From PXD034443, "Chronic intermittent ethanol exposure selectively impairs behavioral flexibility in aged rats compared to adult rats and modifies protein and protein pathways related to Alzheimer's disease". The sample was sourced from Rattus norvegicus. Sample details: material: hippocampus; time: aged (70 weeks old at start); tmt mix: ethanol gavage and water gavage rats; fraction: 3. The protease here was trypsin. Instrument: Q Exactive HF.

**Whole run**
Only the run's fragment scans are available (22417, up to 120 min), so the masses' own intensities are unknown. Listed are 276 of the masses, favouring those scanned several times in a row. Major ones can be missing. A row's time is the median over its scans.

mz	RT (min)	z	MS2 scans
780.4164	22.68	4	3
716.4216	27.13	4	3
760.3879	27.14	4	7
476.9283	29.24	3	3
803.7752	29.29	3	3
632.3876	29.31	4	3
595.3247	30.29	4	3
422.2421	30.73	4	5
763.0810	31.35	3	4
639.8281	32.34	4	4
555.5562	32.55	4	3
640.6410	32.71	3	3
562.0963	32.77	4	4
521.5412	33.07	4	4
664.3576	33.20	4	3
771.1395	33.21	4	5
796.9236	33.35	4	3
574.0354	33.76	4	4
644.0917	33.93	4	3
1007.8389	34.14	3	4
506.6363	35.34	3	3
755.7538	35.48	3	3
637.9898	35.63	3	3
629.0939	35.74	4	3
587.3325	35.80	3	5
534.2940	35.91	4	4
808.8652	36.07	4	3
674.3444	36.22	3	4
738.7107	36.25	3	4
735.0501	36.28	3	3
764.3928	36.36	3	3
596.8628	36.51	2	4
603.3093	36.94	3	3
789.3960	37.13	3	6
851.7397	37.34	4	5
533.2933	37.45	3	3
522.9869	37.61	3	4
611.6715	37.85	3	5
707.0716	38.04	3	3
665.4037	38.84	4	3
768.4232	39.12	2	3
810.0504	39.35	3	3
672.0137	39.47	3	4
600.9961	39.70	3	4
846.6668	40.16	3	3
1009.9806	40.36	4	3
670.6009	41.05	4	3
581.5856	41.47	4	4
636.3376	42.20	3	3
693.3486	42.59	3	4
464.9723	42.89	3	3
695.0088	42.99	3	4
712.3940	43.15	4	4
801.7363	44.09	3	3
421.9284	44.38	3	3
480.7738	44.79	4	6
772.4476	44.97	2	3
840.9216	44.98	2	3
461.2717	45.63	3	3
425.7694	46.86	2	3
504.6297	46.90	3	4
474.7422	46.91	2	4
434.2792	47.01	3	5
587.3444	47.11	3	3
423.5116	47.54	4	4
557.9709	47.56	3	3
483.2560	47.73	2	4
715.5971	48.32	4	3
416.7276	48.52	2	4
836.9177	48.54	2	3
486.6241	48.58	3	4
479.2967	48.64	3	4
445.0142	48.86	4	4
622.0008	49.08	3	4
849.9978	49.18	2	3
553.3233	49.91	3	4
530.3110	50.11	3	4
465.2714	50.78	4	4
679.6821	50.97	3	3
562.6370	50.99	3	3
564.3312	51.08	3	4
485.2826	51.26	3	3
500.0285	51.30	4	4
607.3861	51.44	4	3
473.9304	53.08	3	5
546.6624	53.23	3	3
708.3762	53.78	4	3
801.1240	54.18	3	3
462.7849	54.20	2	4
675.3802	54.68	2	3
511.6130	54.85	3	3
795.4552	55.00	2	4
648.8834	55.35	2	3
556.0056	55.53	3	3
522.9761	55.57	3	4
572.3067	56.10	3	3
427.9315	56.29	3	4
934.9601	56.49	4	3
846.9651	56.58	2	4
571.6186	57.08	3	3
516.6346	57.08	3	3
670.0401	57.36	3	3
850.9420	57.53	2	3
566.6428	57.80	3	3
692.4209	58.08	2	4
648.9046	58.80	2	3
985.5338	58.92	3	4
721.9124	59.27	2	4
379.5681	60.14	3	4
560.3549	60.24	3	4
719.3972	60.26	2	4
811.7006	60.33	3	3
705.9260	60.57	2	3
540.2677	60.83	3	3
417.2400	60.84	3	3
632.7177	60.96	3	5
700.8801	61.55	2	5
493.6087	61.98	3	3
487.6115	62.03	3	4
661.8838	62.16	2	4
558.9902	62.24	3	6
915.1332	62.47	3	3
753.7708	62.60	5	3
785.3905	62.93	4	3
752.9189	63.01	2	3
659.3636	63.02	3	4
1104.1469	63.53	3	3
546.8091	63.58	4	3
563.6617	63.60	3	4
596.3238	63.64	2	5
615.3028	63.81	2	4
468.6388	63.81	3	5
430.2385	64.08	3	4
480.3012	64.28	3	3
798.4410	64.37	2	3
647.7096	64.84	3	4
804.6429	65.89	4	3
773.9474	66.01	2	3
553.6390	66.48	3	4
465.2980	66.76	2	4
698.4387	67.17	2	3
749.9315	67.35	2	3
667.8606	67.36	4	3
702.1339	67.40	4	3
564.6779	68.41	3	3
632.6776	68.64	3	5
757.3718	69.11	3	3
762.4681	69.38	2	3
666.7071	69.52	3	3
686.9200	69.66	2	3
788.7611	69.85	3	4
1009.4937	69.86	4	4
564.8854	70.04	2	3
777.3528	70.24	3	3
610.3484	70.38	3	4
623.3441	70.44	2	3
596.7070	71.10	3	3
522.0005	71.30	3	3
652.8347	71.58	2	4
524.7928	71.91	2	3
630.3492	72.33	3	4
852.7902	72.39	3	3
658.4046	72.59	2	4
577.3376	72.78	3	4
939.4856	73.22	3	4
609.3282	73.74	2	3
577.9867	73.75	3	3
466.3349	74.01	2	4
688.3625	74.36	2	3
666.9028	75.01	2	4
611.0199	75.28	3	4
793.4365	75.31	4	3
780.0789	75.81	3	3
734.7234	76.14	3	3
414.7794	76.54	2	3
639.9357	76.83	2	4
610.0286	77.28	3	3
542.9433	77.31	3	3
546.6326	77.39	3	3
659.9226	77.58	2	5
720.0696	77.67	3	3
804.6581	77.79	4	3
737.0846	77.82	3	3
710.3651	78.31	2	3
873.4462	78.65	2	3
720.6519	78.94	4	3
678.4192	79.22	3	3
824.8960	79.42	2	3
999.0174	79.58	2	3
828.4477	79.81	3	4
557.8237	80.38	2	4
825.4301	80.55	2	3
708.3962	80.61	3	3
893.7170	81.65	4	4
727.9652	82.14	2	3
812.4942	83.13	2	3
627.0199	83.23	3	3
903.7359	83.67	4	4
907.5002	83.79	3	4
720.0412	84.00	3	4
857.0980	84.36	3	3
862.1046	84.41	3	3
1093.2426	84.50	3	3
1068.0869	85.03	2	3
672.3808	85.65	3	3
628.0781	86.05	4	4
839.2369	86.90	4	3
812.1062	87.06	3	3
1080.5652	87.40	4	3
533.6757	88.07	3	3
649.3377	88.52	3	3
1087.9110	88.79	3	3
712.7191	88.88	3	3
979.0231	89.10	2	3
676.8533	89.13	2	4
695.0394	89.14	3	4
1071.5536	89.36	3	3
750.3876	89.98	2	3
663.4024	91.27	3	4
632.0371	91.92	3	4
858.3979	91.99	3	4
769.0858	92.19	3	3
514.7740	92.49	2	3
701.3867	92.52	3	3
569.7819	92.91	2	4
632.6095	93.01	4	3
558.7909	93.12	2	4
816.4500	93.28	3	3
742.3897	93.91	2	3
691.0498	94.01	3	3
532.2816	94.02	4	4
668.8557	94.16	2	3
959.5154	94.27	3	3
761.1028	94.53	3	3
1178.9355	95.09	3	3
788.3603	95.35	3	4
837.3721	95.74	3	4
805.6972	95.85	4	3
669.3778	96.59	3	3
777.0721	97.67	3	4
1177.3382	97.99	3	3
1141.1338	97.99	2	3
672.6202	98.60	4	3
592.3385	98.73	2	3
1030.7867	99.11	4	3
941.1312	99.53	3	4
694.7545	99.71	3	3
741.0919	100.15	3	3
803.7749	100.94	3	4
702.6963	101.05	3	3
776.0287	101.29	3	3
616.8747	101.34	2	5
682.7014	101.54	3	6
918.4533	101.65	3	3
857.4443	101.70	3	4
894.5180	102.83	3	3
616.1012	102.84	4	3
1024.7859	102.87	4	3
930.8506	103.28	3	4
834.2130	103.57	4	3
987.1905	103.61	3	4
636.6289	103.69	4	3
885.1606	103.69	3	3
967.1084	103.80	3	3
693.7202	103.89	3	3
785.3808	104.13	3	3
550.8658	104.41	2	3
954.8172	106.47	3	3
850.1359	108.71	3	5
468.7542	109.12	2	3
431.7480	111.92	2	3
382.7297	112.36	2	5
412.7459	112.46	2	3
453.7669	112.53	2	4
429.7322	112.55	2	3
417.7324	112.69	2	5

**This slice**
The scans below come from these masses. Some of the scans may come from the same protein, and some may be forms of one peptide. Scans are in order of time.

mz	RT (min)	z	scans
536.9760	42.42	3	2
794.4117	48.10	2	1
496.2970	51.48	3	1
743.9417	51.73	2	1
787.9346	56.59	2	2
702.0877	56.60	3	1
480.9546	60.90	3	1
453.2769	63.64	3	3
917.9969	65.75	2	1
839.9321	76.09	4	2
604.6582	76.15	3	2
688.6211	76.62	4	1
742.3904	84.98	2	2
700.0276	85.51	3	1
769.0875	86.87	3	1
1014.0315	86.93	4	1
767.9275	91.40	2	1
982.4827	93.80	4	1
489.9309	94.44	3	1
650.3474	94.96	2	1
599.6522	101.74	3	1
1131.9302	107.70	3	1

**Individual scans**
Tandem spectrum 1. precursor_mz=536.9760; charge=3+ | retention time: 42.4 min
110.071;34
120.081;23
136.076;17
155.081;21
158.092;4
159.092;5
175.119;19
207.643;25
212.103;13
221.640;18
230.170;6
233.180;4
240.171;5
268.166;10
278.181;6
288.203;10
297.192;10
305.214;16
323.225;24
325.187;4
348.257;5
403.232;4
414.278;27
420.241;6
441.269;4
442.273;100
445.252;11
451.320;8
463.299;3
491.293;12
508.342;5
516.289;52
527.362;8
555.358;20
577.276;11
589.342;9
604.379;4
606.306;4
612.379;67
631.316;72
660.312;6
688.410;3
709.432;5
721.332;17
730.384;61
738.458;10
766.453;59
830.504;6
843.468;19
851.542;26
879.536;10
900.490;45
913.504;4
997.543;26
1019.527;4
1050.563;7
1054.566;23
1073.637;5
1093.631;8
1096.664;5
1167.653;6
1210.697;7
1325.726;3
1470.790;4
Peak assignments: 175.12 is y(1) +R | 445.25 is y(4) +AQA | 516.29 is y(5) +A | 631.32 is y(6) +D | 730.38 is y(7) +V | 843.47 is y(8) +L | 900.49 is y(9) +G | 997.54 is y(10) +P | 1054.57 is y(11) +G | 1167.65 is y(12) +L | 442.27 is b(1) +[TMTpro]-H | 221.64 is b(1)^2 | 555.36 is b(2) +L | 278.18 is b(2)^2 | 612.38 is b(3) +G | 709.43 is b(4) +P | 766.45 is b(5) +G | 879.54 is b(6) +L | 1093.63 is b(8) +VD | 158.09 is y(1)-NH3 | 414.28 is a(1) | 527.36 is a(2) | 738.46 is a(5) | 851.54 is a(6) | 155.08 is internal-GP | 212.10 is internal-GPG | 268.17 is internal-LGP | 325.19 is internal-LGPG | 110.07 is immonium H | 305.21 is intact tag
Candidate peptides:
1. [TMTpro]-HLGPGLVDAAQAR (0.99)
Source protein: Amine oxidase [copper-containing] 3 (Aoc3, O08590)

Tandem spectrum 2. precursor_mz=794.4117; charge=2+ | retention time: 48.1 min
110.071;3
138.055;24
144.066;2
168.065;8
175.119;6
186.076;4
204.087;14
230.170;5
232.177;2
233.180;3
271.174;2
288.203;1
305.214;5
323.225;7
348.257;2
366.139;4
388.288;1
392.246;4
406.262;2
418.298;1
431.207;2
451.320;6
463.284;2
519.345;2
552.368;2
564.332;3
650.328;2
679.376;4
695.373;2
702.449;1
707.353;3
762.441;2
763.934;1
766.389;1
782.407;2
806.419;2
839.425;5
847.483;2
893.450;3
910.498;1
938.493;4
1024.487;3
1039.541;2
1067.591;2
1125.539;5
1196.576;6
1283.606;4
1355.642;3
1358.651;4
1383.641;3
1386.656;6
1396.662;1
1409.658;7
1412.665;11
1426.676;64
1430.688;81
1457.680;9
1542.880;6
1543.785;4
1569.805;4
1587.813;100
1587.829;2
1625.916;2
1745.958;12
Peak assignments: 175.12 is y(1) +R | 288.20 is y(2) +L | 650.33 is y(5) +TTC[Carbamidomethyl] | 806.42 is y(7) +GV | 893.45 is y(8) +S | 1024.49 is y(9) +M | 1125.54 is y(10) +T | 1196.58 is y(11) +A | 392.25 is b(1) +[TMTpro]-S | 463.28 is b(2) +A | 564.33 is b(3) +T | 695.37 is b(4) +M | 782.41 is b(5) +S | 839.43 is b(6) +G | 938.49 is b(7) +V | 1039.54 is b(8) +T | 271.17 is y(2)-NH3 | 431.21 is y(3)-NH3 | 910.50 is a(7) | 1587.81 is p | 305.21 is intact tag
Candidate peptides:
1. [TMTpro]-SATMSGVTTC[Carbamidomethyl]LR (0.90)
Source protein: Tubulin beta-2A chain (Tubb2a, P85108) (or a close relative)

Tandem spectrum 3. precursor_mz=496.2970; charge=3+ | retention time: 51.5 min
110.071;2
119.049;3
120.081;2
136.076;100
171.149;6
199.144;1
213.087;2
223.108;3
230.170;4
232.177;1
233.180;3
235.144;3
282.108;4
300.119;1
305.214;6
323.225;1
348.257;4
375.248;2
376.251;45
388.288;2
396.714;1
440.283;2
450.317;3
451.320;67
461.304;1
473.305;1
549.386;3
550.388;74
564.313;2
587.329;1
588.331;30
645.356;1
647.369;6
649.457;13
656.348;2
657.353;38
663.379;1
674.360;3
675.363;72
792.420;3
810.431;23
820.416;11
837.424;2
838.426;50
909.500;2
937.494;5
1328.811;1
Peak assignments: 451.32 is y(1) +K[TMTpro] | 550.39 is y(2) +V | 649.46 is y(3) +V | 376.25 is b(1) +[TMTpro]-A | 473.31 is b(2) +P | 588.33 is b(3) +D | 675.36 is b(4) +S | 838.43 is b(5) +Y | 937.49 is b(6) +V | 657.35 is b(4)-H2O | 820.42 is b(5)-H2O | 348.26 is a(1) | 647.37 is a(4) | 810.43 is a(5) | 909.50 is a(6) | 171.15 is internal-VV-CO | 199.14 is internal-VV | 213.09 is internal-PD | 282.11 is internal-PDS-H2O | 300.12 is internal-PDS | 136.08 is immonium Y | 305.21 is intact tag
Candidate peptides:
1. [TMTpro]-APDSYVVK[TMTpro] (0.99)
Source protein: ATP-dependent RNA helicase DDX1 (Ddx1, Q641Y8)

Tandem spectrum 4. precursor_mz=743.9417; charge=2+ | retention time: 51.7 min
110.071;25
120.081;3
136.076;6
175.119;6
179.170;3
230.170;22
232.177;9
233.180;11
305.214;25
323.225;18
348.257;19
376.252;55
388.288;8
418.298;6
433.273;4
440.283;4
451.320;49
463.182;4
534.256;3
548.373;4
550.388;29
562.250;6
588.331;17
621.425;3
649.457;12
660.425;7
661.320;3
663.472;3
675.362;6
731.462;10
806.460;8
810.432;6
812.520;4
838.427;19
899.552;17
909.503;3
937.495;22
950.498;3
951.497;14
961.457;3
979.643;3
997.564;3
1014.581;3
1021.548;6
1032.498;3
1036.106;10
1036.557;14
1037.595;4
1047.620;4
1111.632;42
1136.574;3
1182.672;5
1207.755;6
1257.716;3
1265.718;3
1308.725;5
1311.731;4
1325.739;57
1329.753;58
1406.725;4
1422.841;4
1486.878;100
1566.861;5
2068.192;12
The same neutral mass as scan 3, in a different charge state and at about the same time. Shared peaks include scan 3's b(1), b(3), b(4), b(5), b(6), y(1), y(2) and y(3).
Peak assignments: 451.32 is y(1) +K[TMTpro] | 550.39 is y(2) +V | 649.46 is y(3) +V | 812.52 is y(4) +Y | 899.55 is y(5) +S | 1014.58 is y(6) +D | 1111.63 is y(7) +P | 376.25 is b(1) +[TMTpro]-A | 588.33 is b(3) +PD | 675.36 is b(4) +S | 838.43 is b(5) +Y | 937.50 is b(6) +V | 1036.56 is b(7) +V | 348.26 is a(1) | 810.43 is a(5) | 909.50 is a(6) | 1486.88 is p | 463.18 is internal-PDSY | 562.25 is internal-PDSYV | 661.32 is internal-PDSYVV | 136.08 is immonium Y | 305.21 is intact tag
Candidate peptides:
1. [TMTpro]-APDSYVVK[TMTpro] (0.99)
Source protein: ATP-dependent RNA helicase DDX1 (Ddx1, Q641Y8)

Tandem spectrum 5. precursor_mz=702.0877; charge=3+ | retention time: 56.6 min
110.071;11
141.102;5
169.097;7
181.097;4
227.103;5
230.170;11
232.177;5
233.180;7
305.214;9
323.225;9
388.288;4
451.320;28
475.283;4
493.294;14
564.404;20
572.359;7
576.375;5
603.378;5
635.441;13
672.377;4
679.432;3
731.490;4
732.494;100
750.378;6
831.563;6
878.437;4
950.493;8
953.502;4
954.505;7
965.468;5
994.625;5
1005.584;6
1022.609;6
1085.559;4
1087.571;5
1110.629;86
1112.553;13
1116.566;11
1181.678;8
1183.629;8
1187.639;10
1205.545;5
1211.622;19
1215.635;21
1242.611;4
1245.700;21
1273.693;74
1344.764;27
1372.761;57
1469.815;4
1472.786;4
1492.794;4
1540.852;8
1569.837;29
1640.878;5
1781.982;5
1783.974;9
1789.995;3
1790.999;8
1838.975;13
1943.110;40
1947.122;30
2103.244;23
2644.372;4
Peak assignments: 451.32 is y(1) +K[TMTpro] | 564.40 is y(2) +L | 635.44 is y(3) +A | 732.49 is y(4) +P | 831.56 is y(5) +V | 994.63 is y(6) +Y | 1110.63 is b(4) | 1273.69 is b(5) +Y | 1372.76 is b(6) +V | 1469.82 is b(7) +P | 1540.85 is b(8) +A | 1245.70 is a(5) | 1344.76 is a(6) | 141.10 is internal-PA-CO | 169.10 is internal-PA | 305.21 is intact tag
Candidate peptides:
1. [TMTpro]-K[TMTpro]EEDYVPALK[TMTpro] (0.99)
Source protein: SKI3 subunit of superkiller complex (Skic3, D3ZL50)

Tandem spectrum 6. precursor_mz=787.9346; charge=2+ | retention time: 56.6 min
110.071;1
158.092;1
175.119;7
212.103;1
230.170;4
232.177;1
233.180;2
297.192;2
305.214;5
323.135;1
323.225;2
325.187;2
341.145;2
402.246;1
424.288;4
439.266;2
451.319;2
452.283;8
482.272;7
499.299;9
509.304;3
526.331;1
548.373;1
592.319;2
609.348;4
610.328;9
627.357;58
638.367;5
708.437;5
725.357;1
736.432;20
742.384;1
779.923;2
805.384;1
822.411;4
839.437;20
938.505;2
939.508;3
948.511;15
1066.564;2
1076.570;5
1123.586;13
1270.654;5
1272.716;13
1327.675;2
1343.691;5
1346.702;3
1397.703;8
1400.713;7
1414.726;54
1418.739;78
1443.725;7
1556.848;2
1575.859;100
Peak assignments: 175.12 is y(1) +R | 402.25 is y(4) +GGL | 499.30 is y(5) +P | 627.36 is y(6) +Q | 742.38 is y(7) +D | 839.44 is y(8) +P | 938.51 is y(9) +V | 1066.56 is y(10) +Q | 1123.59 is y(11) +G | 452.28 is b(1) +[TMTpro]-F | 509.30 is b(2) +G | 736.43 is b(4) +QV | 948.51 is b(6) +PD | 1076.57 is b(7) +Q | 158.09 is y(1)-NH3 | 482.27 is y(5)-NH3 | 610.33 is y(6)-NH3 | 725.36 is y(7)-NH3 | 822.41 is y(8)-NH3 | 424.29 is a(1) | 708.44 is a(4) | 212.10 is internal-PGG | 325.19 is internal-QVP | 341.15 is internal-PDQ | 305.21 is intact tag
Candidate peptides:
1. [TMTpro]-FGQVPDQPGGLR (0.99)
Source protein: Prolactin regulatory element-binding protein (rCG_62389, A6HAA2)

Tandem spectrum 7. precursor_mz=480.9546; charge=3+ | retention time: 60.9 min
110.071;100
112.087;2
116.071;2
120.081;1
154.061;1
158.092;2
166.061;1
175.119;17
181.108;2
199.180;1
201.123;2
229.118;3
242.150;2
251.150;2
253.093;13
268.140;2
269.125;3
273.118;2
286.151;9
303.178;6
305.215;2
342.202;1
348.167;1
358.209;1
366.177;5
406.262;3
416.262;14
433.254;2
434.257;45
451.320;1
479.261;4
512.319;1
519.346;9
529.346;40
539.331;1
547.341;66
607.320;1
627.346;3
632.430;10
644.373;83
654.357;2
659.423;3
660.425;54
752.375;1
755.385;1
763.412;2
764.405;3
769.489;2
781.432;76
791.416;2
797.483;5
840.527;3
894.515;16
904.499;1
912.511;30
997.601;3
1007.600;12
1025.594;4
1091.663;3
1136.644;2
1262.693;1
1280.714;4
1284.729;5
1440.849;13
Peak assignments: 175.12 is y(1) +R | 303.18 is y(2) +Q | 416.26 is y(3) +I | 529.35 is y(4) +I | 644.37 is y(5) +D | 781.43 is y(6) +H | 894.52 is y(7) +L | 1007.60 is y(8) +L | 434.26 is b(1) +[TMTpro]-E | 547.34 is b(2) +L | 660.43 is b(3) +L | 797.48 is b(4) +H | 912.51 is b(5) +D | 1025.59 is b(6) +I | 158.09 is y(1)-NH3 | 286.15 is y(2)-NH3 | 512.32 is y(4)-NH3 | 627.35 is y(5)-NH3 | 764.41 is y(6)-NH3 | 406.26 is a(1) | 519.35 is a(2) | 632.43 is a(3) | 769.49 is a(4) | 997.60 is a(6) | 1440.85 is p | 201.12 is internal-DI-CO | 229.12 is internal-DI | 242.15 is internal-IQ | 251.15 is internal-LH | 253.09 is internal-HD | 342.20 is internal-DII | 366.18 is internal-LHD | 479.26 is internal-LLHD | 110.07 is immonium H | 112.09 is immonium R-NH3 | 305.22 is intact tag
Candidate peptides:
1. [TMTpro]-ELLHDIIQR (0.99)
Source protein: Tumor necrosis factor alpha-induced protein 8 (Tnfaip8, D4A9G3)

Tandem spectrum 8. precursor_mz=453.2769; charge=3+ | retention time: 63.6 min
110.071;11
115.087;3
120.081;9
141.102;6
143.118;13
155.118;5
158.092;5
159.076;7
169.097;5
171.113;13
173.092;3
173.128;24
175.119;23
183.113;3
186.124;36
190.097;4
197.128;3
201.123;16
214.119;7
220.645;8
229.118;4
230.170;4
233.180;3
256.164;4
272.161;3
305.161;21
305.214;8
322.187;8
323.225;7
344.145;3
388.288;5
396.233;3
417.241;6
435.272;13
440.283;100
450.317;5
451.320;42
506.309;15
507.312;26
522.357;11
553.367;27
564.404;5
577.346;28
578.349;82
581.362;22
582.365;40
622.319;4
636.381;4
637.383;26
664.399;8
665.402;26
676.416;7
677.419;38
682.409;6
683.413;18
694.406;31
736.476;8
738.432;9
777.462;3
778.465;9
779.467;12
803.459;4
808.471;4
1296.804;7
Peak assignments: 175.12 is y(1) +R | 322.19 is y(2) +F | 435.27 is y(3) +I | 506.31 is y(4) +A | 577.35 is y(5) +A | 676.42 is y(6) +V | 777.46 is y(7) +T | 581.36 is b(2) +[TMTpro]-YL | 682.41 is b(3) +T | 158.09 is y(1)-NH3 | 305.16 is y(2)-NH3 | 664.40 is b(3)-H2O | 440.28 is a(1) | 553.37 is a(2) | 256.16 is internal-AAI | 272.16 is internal-TVA | 120.08 is immonium F | 305.21 is intact tag
Candidate peptides:
1. [TMTpro]-YLTVAAIFR (0.99)
Source protein: Tubulin beta-2A chain (Tubb2a, P85108) (or a close relative)

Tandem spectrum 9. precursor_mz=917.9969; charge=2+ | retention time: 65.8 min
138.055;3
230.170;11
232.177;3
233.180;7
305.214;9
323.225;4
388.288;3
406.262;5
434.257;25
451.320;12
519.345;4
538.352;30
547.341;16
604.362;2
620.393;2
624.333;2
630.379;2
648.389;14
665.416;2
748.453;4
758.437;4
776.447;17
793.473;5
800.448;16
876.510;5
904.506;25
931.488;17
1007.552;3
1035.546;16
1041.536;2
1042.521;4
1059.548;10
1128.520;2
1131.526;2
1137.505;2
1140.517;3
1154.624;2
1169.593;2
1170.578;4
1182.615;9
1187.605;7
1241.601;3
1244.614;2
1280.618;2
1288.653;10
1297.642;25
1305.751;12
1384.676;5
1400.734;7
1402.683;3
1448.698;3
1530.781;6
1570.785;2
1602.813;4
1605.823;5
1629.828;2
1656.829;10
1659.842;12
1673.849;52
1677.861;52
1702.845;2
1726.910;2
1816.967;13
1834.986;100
Peak assignments: 451.32 is y(1) +K[TMTpro] | 538.35 is y(2) +S | 800.45 is y(4) +FD | 931.49 is y(5) +M | 1059.55 is y(6) +Q | 1187.61 is y(7) +Q | 1288.65 is y(8) +T | 434.26 is b(1) +[TMTpro]-E | 547.34 is b(2) +L | 648.39 is b(3) +T | 776.45 is b(4) +Q | 904.51 is b(5) +Q | 1035.55 is b(6) +M | 1182.62 is b(7) +F | 1297.64 is b(8) +D | 1384.68 is b(9) +S | 1041.54 is y(6)-H2O | 1042.52 is y(6)-NH3 | 1169.59 is y(7)-H2O | 1170.58 is y(7)-NH3 | 630.38 is b(3)-H2O | 758.44 is b(4)-H2O | 1280.62 is b(8)-NH3 | 406.26 is a(1) | 519.35 is a(2) | 620.39 is a(3) | 748.45 is a(4) | 876.51 is a(5) | 1007.55 is a(6) | 1154.62 is a(7) | 1834.99 is p | 305.21 is intact tag
Candidate peptides:
1. [TMTpro]-ELTQQMFDSK[TMTpro] (0.99)
Source protein: Tubulin beta-2A chain (Tubb2a, P85108) (or a close relative)

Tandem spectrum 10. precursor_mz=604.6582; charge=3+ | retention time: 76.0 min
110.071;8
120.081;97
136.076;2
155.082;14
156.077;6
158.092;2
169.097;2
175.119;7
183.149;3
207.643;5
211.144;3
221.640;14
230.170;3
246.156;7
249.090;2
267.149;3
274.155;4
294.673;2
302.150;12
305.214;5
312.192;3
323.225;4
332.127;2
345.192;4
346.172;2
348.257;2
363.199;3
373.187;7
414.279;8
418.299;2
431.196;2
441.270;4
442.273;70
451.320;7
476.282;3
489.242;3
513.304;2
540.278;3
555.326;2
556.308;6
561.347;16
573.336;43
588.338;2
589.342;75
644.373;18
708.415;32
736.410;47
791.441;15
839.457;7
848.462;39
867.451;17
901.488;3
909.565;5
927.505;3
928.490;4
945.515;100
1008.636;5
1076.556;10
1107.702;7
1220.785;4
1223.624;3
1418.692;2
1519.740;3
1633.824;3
Peak assignments: 175.12 is y(1) +R | 363.20 is y(3) +TS | 476.28 is y(4) +L | 573.34 is y(5) +P | 644.37 is y(6) +A | 791.44 is y(7) +F | 848.46 is y(8) +G | 945.52 is y(9) +P | 1076.56 is y(10) +M | 1223.62 is y(11) +F | 442.27 is b(1) +[TMTpro]-H | 221.64 is b(1)^2 | 589.34 is b(2) +F | 736.41 is b(3) +F | 867.45 is b(4) +M | 158.09 is y(1)-NH3 | 345.19 is y(3)-H2O | 346.17 is y(3)-NH3 | 555.33 is y(5)-H2O | 556.31 is y(5)-NH3 | 927.51 is y(9)-H2O | 928.49 is y(9)-NH3 | 414.28 is a(1) | 561.35 is a(2) | 708.42 is a(3) | 839.46 is a(4) | 155.08 is internal-PG | 169.10 is internal-AP | 183.15 is internal-PL-CO | 211.14 is internal-PL | 302.15 is internal-PGF | 312.19 is internal-PLT | 373.19 is internal-PGFA | 110.07 is immonium H | 120.08 is immonium F | 305.21 is intact tag
Candidate peptides:
1. [TMTpro]-HFFMPGFAPLTSR (0.99)
Source protein: Tubulin beta-2A chain (Tubb2a, P85108) (or a close relative)

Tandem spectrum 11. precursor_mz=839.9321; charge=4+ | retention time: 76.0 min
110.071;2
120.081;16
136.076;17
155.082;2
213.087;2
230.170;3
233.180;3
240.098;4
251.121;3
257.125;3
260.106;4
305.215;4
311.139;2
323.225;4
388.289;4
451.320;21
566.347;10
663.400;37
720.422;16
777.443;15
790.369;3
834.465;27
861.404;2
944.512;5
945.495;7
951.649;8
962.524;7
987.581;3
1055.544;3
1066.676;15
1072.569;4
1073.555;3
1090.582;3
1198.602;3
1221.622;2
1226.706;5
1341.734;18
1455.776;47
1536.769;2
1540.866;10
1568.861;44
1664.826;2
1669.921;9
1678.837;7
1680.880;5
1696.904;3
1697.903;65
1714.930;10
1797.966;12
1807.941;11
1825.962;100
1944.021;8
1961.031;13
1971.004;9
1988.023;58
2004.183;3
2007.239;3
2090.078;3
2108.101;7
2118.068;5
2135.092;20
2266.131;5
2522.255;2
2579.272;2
Peak assignments: 451.32 is y(1) +K[TMTpro] | 566.35 is y(2) +D | 663.40 is y(3) +P | 720.42 is y(4) +G | 777.44 is y(5) +G | 834.47 is y(6) +G | 962.52 is y(7) +Q | 1090.58 is y(8) +Q | 1221.62 is y(9) +M | 951.65 is b(3) +[TMTpro]-TK[TMTpro]I | 1066.68 is b(4) +D | 1226.71 is b(5) +C[Carbamidomethyl] | 1341.73 is b(6) +D | 1455.78 is b(7) +N | 1568.86 is b(8) +L | 1697.90 is b(9) +E | 1825.96 is b(10) +Q | 944.51 is y(7)-H2O | 945.50 is y(7)-NH3 | 1072.57 is y(8)-H2O | 1073.56 is y(8)-NH3 | 1680.88 is b(9)-NH3 | 1807.94 is b(10)-H2O | 1971.00 is b(11)-H2O | 2118.07 is b(12)-H2O | 1540.87 is a(8) | 1797.97 is a(10) | 155.08 is internal-GP | 213.09 is internal-PD | 257.13 is internal-QQ | 260.11 is internal-MQ | 311.14 is internal-YF | 120.08 is immonium F | 136.08 is immonium Y | 305.22 is intact tag
Candidate peptides:
1. [TMTpro]-TK[TMTpro]IDC[Carbamidomethyl]DNLEQYFMQQGGGPDK[TMTpro] (0.99)
Source protein: ATP-dependent RNA helicase DDX1 (Ddx1, Q641Y8)

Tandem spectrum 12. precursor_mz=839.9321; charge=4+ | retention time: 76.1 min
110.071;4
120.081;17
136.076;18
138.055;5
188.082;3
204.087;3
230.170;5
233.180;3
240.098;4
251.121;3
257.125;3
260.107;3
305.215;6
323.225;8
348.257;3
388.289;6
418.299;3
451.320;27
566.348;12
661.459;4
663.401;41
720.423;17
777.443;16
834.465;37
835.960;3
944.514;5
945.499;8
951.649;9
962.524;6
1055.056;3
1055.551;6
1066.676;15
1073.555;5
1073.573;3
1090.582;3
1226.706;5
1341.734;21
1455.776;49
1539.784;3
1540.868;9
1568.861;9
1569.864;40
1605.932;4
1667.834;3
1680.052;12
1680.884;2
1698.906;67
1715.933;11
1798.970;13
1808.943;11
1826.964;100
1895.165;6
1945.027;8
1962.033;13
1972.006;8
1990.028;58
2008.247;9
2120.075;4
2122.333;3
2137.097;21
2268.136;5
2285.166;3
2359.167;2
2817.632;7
Same precursor as scan 11 and at about the same time. The peaks in common include that scan's y(1), y(2), y(3), y(4), y(5), y(6), y(7) and y(8).
Peak assignments: 451.32 is y(1) +K[TMTpro] | 566.35 is y(2) +D | 663.40 is y(3) +P | 720.42 is y(4) +G | 777.44 is y(5) +G | 834.47 is y(6) +G | 962.52 is y(7) +Q | 1090.58 is y(8) +Q | 951.65 is b(3) +[TMTpro]-TK[TMTpro]I | 1066.68 is b(4) +D | 1226.71 is b(5) +C[Carbamidomethyl] | 1341.73 is b(6) +D | 1455.78 is b(7) +N | 1568.86 is b(8) +L | 944.51 is y(7)-H2O | 945.50 is y(7)-NH3 | 1073.56 is y(8)-NH3 | 1680.88 is b(9)-NH3 | 1808.94 is b(10)-NH3 | 1972.01 is b(11)-NH3 | 1540.87 is a(8) | 257.13 is internal-QQ | 260.11 is internal-MQ | 120.08 is immonium F | 136.08 is immonium Y | 305.22 is intact tag
Candidate peptides:
1. [TMTpro]-TK[TMTpro]IDC[Carbamidomethyl]DNLEQYFMQQGGGPDK[TMTpro] (0.99)
Source protein: ATP-dependent RNA helicase DDX1 (Ddx1, Q641Y8)

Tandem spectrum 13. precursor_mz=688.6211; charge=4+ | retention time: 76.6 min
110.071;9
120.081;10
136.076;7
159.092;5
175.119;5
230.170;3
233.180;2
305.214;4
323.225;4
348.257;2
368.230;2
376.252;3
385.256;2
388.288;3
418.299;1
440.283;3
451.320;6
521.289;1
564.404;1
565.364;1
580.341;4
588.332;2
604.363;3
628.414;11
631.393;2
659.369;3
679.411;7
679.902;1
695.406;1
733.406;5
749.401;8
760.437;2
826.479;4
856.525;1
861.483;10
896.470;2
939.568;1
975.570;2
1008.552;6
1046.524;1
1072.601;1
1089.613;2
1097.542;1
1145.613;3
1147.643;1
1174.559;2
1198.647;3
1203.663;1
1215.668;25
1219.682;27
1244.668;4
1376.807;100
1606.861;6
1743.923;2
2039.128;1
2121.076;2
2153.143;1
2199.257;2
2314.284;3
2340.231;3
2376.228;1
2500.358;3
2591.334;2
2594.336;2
Peak assignments: 175.12 is y(1) +R | 385.26 is y(3) +PL | 631.39 is y(5) +FV | 760.44 is y(6) +E | 861.48 is y(7) +T | 1008.55 is y(8) +F | 1145.61 is y(9) +H | 2376.23 is y(16) | 376.25 is b(1) +[TMTpro]-A | 604.36 is b(3) +LD | 733.41 is b(4) +E | 896.47 is b(5) +Y | 1174.56 is b(7) +YD | 1606.86 is b(8) +K[TMTpro] | 1743.92 is b(9) +H | 2121.08 is b(12) +FTE | 368.23 is y(3)-NH3 | 348.26 is a(1) | 110.07 is immonium H | 120.08 is immonium F | 136.08 is immonium Y | 305.21 is intact tag
Candidate peptides:
1. [TMTpro]-ALDEYYDK[TMTpro]HFTEFVPLR (0.99)
Source protein: V-type proton ATPase catalytic subunit A (Atp6v1a, A0A1W2Q641)

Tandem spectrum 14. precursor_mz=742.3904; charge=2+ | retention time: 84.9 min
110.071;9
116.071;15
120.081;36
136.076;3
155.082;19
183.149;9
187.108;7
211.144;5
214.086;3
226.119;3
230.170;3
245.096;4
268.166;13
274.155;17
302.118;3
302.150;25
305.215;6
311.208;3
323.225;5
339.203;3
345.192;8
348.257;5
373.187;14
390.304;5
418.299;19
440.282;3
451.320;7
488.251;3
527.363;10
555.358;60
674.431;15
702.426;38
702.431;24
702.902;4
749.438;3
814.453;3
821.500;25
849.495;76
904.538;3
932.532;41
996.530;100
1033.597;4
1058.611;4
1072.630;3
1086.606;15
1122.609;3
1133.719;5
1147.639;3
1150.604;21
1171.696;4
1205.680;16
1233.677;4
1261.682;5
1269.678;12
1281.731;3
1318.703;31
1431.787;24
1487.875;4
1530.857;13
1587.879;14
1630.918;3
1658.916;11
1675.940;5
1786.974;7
Peak assignments: 116.07 is y(1) +P | 187.11 is y(2) +A | 488.25 is y(5) +PGF | 418.30 is b(1) +[TMTpro]-L | 555.36 is b(2) +H | 702.43 is b(3) +F | 849.50 is b(4) +F | 996.53 is b(5) +M[Oxidation] | 1150.60 is b(7) +PG | 373.19 is y(4)-H2O | 932.53 is b(5)-CH4SO | 1086.61 is b(7)-CH4SO | 1233.68 is b(8)-CH4SO | 390.30 is a(1) | 527.36 is a(2) | 674.43 is a(3) | 821.50 is a(4) | 1122.61 is a(7) | 155.08 is internal-PG | 245.10 is internal-M[Oxidation]P | 302.12 is internal-M[Oxidation]PG | 302.15 is internal-PGF | 110.07 is immonium H | 120.08 is immonium F | 305.22 is intact tag
Candidate peptides:
1. [TMTpro]-LHFFM[Oxidation]PGFAP (0.99)
Source protein: Tubulin beta-2A chain (Tubb2a, P85108) (or a close relative)

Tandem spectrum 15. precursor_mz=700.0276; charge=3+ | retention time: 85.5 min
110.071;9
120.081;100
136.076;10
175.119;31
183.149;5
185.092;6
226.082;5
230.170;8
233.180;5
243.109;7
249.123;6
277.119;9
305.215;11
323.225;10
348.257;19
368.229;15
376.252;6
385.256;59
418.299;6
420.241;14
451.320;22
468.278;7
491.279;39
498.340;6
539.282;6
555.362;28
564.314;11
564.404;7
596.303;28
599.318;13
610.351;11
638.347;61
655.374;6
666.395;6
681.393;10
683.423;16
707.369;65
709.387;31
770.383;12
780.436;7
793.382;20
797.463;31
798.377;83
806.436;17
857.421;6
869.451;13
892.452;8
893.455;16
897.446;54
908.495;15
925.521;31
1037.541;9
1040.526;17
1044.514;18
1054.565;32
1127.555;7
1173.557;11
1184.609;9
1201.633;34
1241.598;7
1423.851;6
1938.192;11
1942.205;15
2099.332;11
Peak assignments: 175.12 is y(1) +R | 385.26 is y(3) +PL | 498.34 is y(4) +L | 555.36 is y(5) +G | 683.42 is y(6) +Q | 797.46 is y(7) +N | 925.52 is y(8) +Q | 1054.57 is y(9) +E | 1201.63 is y(10) +F | 420.24 is b(1) +[TMTpro]-D | 491.28 is b(2) +A | 638.35 is b(3) +F | 798.38 is b(4) +C[Carbamidomethyl] | 897.45 is b(5) +V | 1044.51 is b(6) +F | 1173.56 is b(7) +E | 368.23 is y(3)-NH3 | 666.40 is y(6)-NH3 | 780.44 is y(7)-NH3 | 908.50 is y(8)-NH3 | 1037.54 is y(9)-NH3 | 1184.61 is y(10)-NH3 | 610.35 is a(3) | 770.38 is a(4) | 869.45 is a(5) | 243.11 is internal-QN | 249.12 is internal-FE-CO | 277.12 is internal-FE | 120.08 is immonium F | 305.22 is intact tag
Candidate peptides:
1. [TMTpro]-DAFC[Carbamidomethyl]VFEQNQGLPLR (0.99)
Source protein: Amine oxidase [copper-containing] 3 (Aoc3, O08590)

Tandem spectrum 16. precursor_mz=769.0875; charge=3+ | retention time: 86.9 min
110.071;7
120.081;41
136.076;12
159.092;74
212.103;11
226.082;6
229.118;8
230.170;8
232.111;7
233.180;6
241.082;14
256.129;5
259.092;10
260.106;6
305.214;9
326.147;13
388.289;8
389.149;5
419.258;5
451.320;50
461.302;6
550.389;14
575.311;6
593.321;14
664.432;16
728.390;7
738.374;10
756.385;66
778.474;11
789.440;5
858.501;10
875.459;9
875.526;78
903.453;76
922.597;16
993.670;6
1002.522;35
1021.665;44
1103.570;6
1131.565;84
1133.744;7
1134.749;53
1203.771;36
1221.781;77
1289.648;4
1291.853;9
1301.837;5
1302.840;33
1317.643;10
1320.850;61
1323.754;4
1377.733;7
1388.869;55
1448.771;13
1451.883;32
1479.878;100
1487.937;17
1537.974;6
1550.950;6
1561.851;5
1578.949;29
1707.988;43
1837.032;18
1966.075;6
Peak assignments: 451.32 is y(1) +K[TMTpro] | 550.39 is y(2) +V | 664.43 is y(3) +N | 778.47 is y(4) +N | 875.53 is y(5) +P | 419.26 is b(1) +[TMTpro]-N | 593.32 is b(3) +SS | 756.39 is b(4) +Y | 903.45 is b(5) +F | 1002.52 is b(6) +V | 1131.57 is b(7) +E | 1317.64 is b(8) +W | 858.50 is y(5)-NH3 | 575.31 is b(3)-H2O | 738.37 is b(4)-H2O | 728.39 is a(4) | 875.46 is a(5) | 1103.57 is a(7) | 1289.65 is a(8) | 212.10 is internal-PN | 229.12 is internal-VE | 326.15 is internal-PNN | 120.08 is immonium F | 136.08 is immonium Y | 159.09 is immonium W | 305.21 is intact tag
Candidate peptides:
1. [TMTpro]-NSSYFVEWIPNNVK[TMTpro] (0.99)
Source protein: Tubulin beta-2A chain (Tubb2a, P85108) (or a close relative)

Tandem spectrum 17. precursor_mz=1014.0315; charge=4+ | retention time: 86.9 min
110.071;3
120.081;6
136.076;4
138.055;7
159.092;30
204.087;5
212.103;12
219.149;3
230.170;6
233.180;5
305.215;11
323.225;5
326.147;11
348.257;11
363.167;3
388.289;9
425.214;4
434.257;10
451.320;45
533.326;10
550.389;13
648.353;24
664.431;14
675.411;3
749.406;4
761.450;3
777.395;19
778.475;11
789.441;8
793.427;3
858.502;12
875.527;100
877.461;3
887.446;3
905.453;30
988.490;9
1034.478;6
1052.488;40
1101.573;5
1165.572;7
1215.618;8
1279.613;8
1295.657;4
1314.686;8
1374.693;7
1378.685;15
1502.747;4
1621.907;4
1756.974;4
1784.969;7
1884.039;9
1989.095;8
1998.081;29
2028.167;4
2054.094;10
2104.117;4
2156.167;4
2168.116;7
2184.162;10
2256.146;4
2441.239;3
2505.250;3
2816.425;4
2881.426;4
Relative to scan 16, this peptide measures about 1747.86 Da heavier. The peaks in common include scan 16's y(1), y(2), y(3), y(4) and y(5).
Peak assignments: 451.32 is y(1) +K[TMTpro] | 550.39 is y(2) +V | 664.43 is y(3) +N | 778.48 is y(4) +N | 875.53 is y(5) +P | 434.26 is b(1) +[TMTpro]-E | 533.33 is b(2) +V | 648.35 is b(3) +D | 777.40 is b(4) +E | 905.45 is b(5) +Q | 1052.49 is b(6) +M[Oxidation] | 1165.57 is b(7) +L | 1279.61 is b(8) +N | 1378.69 is b(9) +V | 761.45 is y(4)-NH3 | 858.50 is y(5)-NH3 | 887.45 is b(5)-H2O | 988.49 is b(6)-CH4SO | 1034.48 is b(6)-H2O | 1101.57 is b(7)-CH4SO | 1215.62 is b(8)-CH4SO | 1314.69 is b(9)-CH4SO | 1989.10 is b(12)-CH4SO | 877.46 is a(5) | 212.10 is internal-PN | 326.15 is internal-PNN | 425.21 is internal-PNNV | 675.41 is internal-QNK[TMTpro] | 120.08 is immonium F | 136.08 is immonium Y | 159.09 is immonium W | 305.22 is intact tag
Candidate peptides:
1. [TMTpro]-EVDEQM[Oxidation]LNVQNK[TMTpro]NSSYFVEWIPNNVK[TMTpro] (0.99)
Source protein: Tubulin beta-2A chain (Tubb2a, P85108) (or a close relative)

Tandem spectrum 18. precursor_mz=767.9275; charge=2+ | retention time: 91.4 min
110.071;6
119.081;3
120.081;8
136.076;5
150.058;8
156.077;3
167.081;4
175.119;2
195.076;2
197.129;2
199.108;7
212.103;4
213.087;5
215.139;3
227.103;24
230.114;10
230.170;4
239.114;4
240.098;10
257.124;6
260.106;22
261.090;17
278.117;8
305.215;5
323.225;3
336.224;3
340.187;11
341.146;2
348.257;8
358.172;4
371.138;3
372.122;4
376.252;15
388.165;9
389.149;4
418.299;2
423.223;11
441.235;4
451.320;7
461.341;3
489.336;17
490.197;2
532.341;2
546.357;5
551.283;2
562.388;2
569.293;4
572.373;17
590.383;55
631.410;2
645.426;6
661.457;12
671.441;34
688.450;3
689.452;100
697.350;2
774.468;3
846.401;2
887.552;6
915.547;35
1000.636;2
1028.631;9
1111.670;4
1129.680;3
Peak assignments: 150.06 is y(1) +M | 278.12 is y(2) +Q | 846.40 is y(7) | 376.25 is b(1) +[TMTpro]-A | 489.34 is b(2) +L | 590.38 is b(3) +T | 689.45 is b(4) +V | 915.55 is b(6) +PE | 1028.63 is b(7) +L | 1129.68 is b(8) +T | 260.11 is y(2)-H2O | 261.09 is y(2)-NH3 | 388.17 is y(3)-H2O | 389.15 is y(3)-NH3 | 490.20 is y(4)-NH3 | 572.37 is b(3)-H2O | 671.44 is b(4)-H2O | 1111.67 is b(8)-H2O | 348.26 is a(1) | 461.34 is a(2) | 562.39 is a(3) | 661.46 is a(4) | 887.55 is a(6) | 1000.64 is a(7) | 197.13 is internal-VP | 199.11 is internal-PE-CO | 212.10 is internal-TQ-H2O | 215.14 is internal-LT | 227.10 is internal-PE | 230.11 is internal-TQ | 257.12 is internal-QQ | 340.19 is internal-PEL | 358.17 is internal-TQQ | 441.24 is internal-PELT | 569.29 is internal-PELTQ | 697.35 is internal-PELTQQ | 305.22 is intact tag
Candidate peptides:
1. [TMTpro]-ALTVPELTQQM (0.99)
Source protein: Tubulin beta-2A chain (Tubb2a, P85108) (or a close relative)

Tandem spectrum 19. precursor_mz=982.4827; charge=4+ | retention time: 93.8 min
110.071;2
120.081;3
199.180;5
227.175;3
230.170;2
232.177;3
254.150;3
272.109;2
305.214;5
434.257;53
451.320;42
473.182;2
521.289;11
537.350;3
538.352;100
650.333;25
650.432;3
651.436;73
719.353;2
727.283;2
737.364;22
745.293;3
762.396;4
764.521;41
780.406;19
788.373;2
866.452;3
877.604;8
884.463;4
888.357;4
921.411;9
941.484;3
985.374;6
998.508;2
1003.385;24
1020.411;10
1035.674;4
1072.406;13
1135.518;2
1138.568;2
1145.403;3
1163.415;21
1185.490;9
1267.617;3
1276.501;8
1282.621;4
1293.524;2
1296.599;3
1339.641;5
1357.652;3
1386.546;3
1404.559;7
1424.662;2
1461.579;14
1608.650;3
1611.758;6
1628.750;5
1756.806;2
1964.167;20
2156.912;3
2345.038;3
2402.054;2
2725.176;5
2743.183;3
Peak assignments: 451.32 is y(1) +K[TMTpro] | 538.35 is y(2) +S | 651.44 is y(3) +I | 764.52 is y(4) +L | 877.60 is y(5) +L | 1035.67 is y(7) +GT | 434.26 is b(1) +[TMTpro]-E | 521.29 is b(2) +S | 650.33 is b(3) +E | 737.36 is b(4) +S | 888.36 is b(5) +C[Trioxidation] | 1003.39 is b(6) +D | 1163.42 is b(7) +C[Carbamidomethyl] | 1276.50 is b(8) +L | 1404.56 is b(9) +Q | 1461.58 is b(10) +G | 1608.65 is b(11) +F | 2345.04 is b(18) | 2402.05 is b(19) +G | 719.35 is b(4)-H2O | 985.37 is b(6)-H2O | 1145.40 is b(7)-H2O | 1386.55 is b(9)-H2O | 2156.91 is b(16)-H2O | 2743.18 is b(24)-H2O | 199.18 is internal-LL-CO | 227.18 is internal-LL | 110.07 is immonium H | 120.08 is immonium F | 305.21 is intact tag
Candidate peptides:
1. [TMTpro]-ESESC[Trioxidation]DC[Carbamidomethyl]LQGFQLTHSLGGGTGSGMGTLLISK[TMTpro] (0.90)
Source protein: Tubulin beta-2A chain (Tubb2a, P85108) (or a close relative)

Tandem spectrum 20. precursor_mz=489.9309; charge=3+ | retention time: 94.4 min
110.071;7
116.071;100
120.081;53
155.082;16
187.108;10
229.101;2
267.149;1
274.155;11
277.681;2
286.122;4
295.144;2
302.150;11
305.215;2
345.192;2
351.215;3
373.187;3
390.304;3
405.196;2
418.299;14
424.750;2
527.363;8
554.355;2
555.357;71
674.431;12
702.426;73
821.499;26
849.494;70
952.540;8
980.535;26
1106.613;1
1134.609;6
Relative to scan 14, the neutral mass is about 16.00 Da lighter. Shared peaks include scan 14's b(1), b(2), b(3), b(4), y(1) and y(2). Shifted by that mass: scan 14's b(5) to 980.54, b(7) to 1134.61.
Peak assignments: 116.07 is y(1) +P | 187.11 is y(2) +A | 418.30 is b(1) +[TMTpro]-L | 555.36 is b(2) +H | 702.43 is b(3) +F | 849.49 is b(4) +F | 980.54 is b(5) +M | 1134.61 is b(7) +PG | 373.19 is y(4)-H2O | 390.30 is a(1) | 527.36 is a(2) | 674.43 is a(3) | 821.50 is a(4) | 952.54 is a(5) | 1106.61 is a(7) | 155.08 is internal-PG | 229.10 is internal-MP | 267.15 is internal-FF-CO | 286.12 is internal-MPG | 295.14 is internal-FF | 302.15 is internal-PGF | 110.07 is immonium H | 120.08 is immonium F | 305.22 is intact tag
Candidate peptides:
1. [TMTpro]-LHFFMPGFAP (0.99)
Source protein: Tubulin beta-2A chain (Tubb2a, P85108) (or a close relative)

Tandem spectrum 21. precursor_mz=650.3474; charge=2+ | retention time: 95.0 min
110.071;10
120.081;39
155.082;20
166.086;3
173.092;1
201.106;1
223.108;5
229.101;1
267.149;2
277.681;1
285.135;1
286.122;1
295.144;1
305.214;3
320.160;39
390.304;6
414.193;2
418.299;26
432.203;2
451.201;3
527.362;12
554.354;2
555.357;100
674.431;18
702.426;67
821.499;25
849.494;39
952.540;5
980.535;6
Relative to scan 20, this peptide measures about 168.09 Da lighter. Recurring here: that scan's b(1), b(2), b(3), b(4) and b(5).
Peak assignments: 166.09 is y(1) +F | 223.11 is y(2) +G | 320.16 is y(3) +P | 451.20 is y(4) +M | 418.30 is b(1) +[TMTpro]-L | 555.36 is b(2) +H | 702.43 is b(3) +F | 849.49 is b(4) +F | 980.54 is b(5) +M | 390.30 is a(1) | 527.36 is a(2) | 674.43 is a(3) | 821.50 is a(4) | 952.54 is a(5) | 155.08 is internal-PG | 201.11 is internal-MP-CO | 229.10 is internal-MP | 267.15 is internal-FF-CO | 285.14 is internal-HF | 286.12 is internal-MPG | 295.14 is internal-FF | 432.20 is internal-HFF | 110.07 is immonium H | 120.08 is immonium F | 305.21 is intact tag
Candidate peptides:
1. [TMTpro]-LHFFMPGF (0.99)
Source protein: Tubulin beta-2A chain (Tubb2a, P85108) (or a close relative)

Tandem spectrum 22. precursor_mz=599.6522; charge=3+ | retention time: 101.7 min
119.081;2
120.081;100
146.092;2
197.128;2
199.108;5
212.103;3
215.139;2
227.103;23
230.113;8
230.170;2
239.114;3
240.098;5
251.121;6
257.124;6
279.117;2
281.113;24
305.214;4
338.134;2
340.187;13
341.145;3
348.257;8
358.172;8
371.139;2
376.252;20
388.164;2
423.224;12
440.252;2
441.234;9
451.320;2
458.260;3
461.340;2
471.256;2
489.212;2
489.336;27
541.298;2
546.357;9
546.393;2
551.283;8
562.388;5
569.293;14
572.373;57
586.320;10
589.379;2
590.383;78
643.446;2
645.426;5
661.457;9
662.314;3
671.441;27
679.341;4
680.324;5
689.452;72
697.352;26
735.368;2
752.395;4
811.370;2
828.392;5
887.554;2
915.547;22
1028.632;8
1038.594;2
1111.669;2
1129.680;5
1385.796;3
Against scan 18, the neutral mass is about 262.09 Da heavier. The peaks in common include scan 18's b(1), b(2), b(3), b(4), b(6), b(7) and b(8).
Peak assignments: 281.11 is y(2) +FD | 376.25 is b(1) +[TMTpro]-A | 489.34 is b(2) +L | 590.38 is b(3) +T | 689.45 is b(4) +V | 915.55 is b(6) +PE | 1028.63 is b(7) +L | 1129.68 is b(8) +T | 1385.80 is b(10) +QQ | 572.37 is b(3)-H2O | 671.44 is b(4)-H2O | 1111.67 is b(8)-H2O | 348.26 is a(1) | 461.34 is a(2) | 562.39 is a(3) | 661.46 is a(4) | 887.55 is a(6) | 197.13 is internal-VP | 199.11 is internal-PE-CO | 212.10 is internal-TQ-H2O | 215.14 is internal-LT | 227.10 is internal-PE | 230.11 is internal-TQ | 251.12 is internal-MF-CO | 257.12 is internal-QQ | 279.12 is internal-MF | 340.19 is internal-PEL | 358.17 is internal-TQQ | 388.16 is internal-QQM | 441.23 is internal-PELT | 471.26 is internal-LTQQ | 489.21 is internal-TQQM | 569.29 is internal-PELTQ | 697.35 is internal-PELTQQ | 120.08 is immonium F | 305.21 is intact tag
Candidate peptides:
1. [TMTpro]-ALTVPELTQQMFD (0.99)
Source protein: Tubulin beta-2A chain (Tubb2a, P85108) (or a close relative)

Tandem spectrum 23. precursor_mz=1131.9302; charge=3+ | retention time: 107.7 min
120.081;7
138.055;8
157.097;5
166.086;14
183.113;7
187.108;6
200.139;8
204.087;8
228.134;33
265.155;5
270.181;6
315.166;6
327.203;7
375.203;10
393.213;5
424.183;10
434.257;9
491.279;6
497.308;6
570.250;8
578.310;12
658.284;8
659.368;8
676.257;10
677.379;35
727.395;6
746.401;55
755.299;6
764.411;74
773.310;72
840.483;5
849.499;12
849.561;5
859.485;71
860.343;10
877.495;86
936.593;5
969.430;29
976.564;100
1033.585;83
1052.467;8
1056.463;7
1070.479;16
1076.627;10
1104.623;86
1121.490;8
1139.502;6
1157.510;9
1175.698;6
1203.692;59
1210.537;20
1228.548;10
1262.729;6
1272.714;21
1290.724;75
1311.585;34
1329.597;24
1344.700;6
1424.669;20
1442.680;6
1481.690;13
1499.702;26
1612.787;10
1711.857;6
Peak assignments: 166.09 is y(1) +F | 265.16 is y(2) +V | 393.21 is y(3) +Q | 434.26 is b(1) +[TMTpro]-E | 491.28 is b(2) +G | 578.31 is b(3) +S | 677.38 is b(4) +V | 764.41 is b(5) +S | 877.50 is b(6) +I | 976.56 is b(7) +V | 1033.59 is b(8) +G | 1104.62 is b(9) +A | 1203.69 is b(10) +V | 1290.72 is b(11) +S | 375.20 is y(3)-H2O | 659.37 is b(4)-H2O | 746.40 is b(5)-H2O | 859.49 is b(6)-H2O | 1272.71 is b(11)-H2O | 849.50 is a(6) | 1076.63 is a(9) | 1175.70 is a(10) | 1262.73 is a(11) | 157.10 is internal-VG | 187.11 is internal-SV | 200.14 is internal-VQ-CO | 228.13 is internal-VQ | 270.18 is internal-IVG | 315.17 is internal-GAVS | 327.20 is internal-VQV | 424.18 is internal-PPGGD | 120.08 is immonium F
Candidate peptides:
1. [TMTpro]-EGSVSIVGAVSPPGGDFSDPVTSATLGIVQVF (0.90)
Source protein: V-type proton ATPase catalytic subunit A (Atp6v1a, A0A1W2Q641)

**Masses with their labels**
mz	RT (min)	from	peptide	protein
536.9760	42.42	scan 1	[TMTpro]-HLGPGLVDAAQAR	Aoc3
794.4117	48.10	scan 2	[TMTpro]-SATMSGVTTC[Carbamidomethyl]LR	Tubb2a (or a close relative)
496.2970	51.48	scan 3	[TMTpro]-APDSYVVK[TMTpro]	Ddx1
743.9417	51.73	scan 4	[TMTpro]-APDSYVVK[TMTpro]	Ddx1
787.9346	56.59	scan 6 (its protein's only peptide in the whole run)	[TMTpro]-FGQVPDQPGGLR	Prolactin regulatory element-binding protein (A6HAA2) (rests on one peptide)
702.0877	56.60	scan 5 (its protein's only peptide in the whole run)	[TMTpro]-K[TMTpro]EEDYVPALK[TMTpro]	Skic3 (rests on one peptide)
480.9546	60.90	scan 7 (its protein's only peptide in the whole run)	[TMTpro]-ELLHDIIQR	Tnfaip8 (rests on one peptide)
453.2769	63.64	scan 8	[TMTpro]-YLTVAAIFR	Tubb2a (or a close relative)
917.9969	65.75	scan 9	[TMTpro]-ELTQQMFDSK[TMTpro]	Tubb2a (or a close relative)
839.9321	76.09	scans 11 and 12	[TMTpro]-TK[TMTpro]IDC[Carbamidomethyl]DNLEQYFMQQGGGPDK[TMTpro]	Ddx1
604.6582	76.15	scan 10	[TMTpro]-HFFMPGFAPLTSR	Tubb2a (or a close relative)
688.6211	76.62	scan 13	[TMTpro]-ALDEYYDK[TMTpro]HFTEFVPLR	Atp6v1a
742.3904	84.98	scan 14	[TMTpro]-LHFFM[Oxidation]PGFAP	Tubb2a (or a close relative)
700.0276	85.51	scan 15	[TMTpro]-DAFC[Carbamidomethyl]VFEQNQGLPLR	Aoc3
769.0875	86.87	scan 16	[TMTpro]-NSSYFVEWIPNNVK[TMTpro]	Tubb2a (or a close relative)
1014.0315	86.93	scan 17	[TMTpro]-EVDEQM[Oxidation]LNVQNK[TMTpro]NSSYFVEWIPNNVK[TMTpro]	Tubb2a (or a close relative)
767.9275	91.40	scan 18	[TMTpro]-ALTVPELTQQM	Tubb2a (or a close relative)
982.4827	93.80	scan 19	[TMTpro]-ESESC[Trioxidation]DC[Carbamidomethyl]LQGFQLTHSLGGGTGSGMGTLLISK[TMTpro]	Tubb2a (or a close relative)
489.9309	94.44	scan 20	[TMTpro]-LHFFMPGFAP	Tubb2a (or a close relative)
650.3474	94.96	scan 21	[TMTpro]-LHFFMPGF	Tubb2a (or a close relative)
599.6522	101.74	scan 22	[TMTpro]-ALTVPELTQQMFD	Tubb2a (or a close relative)
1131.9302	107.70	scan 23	[TMTpro]-EGSVSIVGAVSPPGGDFSDPVTSATLGIVQVF	Atp6v1a

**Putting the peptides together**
- Scans 1 and 15: 2 peptides of Amine oxidase [copper-containing] 3 (Aoc3, O08590). These scans cover residues 78-90 and 427-441 of its 763 residues.
- Scans 2, 8, 9, 10, 14, 16, 17, 18, 19, 20, 21 and 22: 11 peptides of Tubulin beta-2A chain (Tubb2a, P85108). These scans cover residues 123-154, 230-241, 263-276, 283-297, 310-318 and 325-350 of its 445 residues. Each could also come from a close relative.
- Scans 3, 4, 11 and 12: 2 peptides of ATP-dependent RNA helicase DDX1 (Ddx1, Q641Y8). These scans cover residues 261-268 and 515-535 of its 740 residues.
- Scans 13 and 23: 2 peptides of V-type proton ATPase catalytic subunit A (Atp6v1a, A0A1W2Q641). These scans cover residues 447-478 and 506-522 of its 663 residues.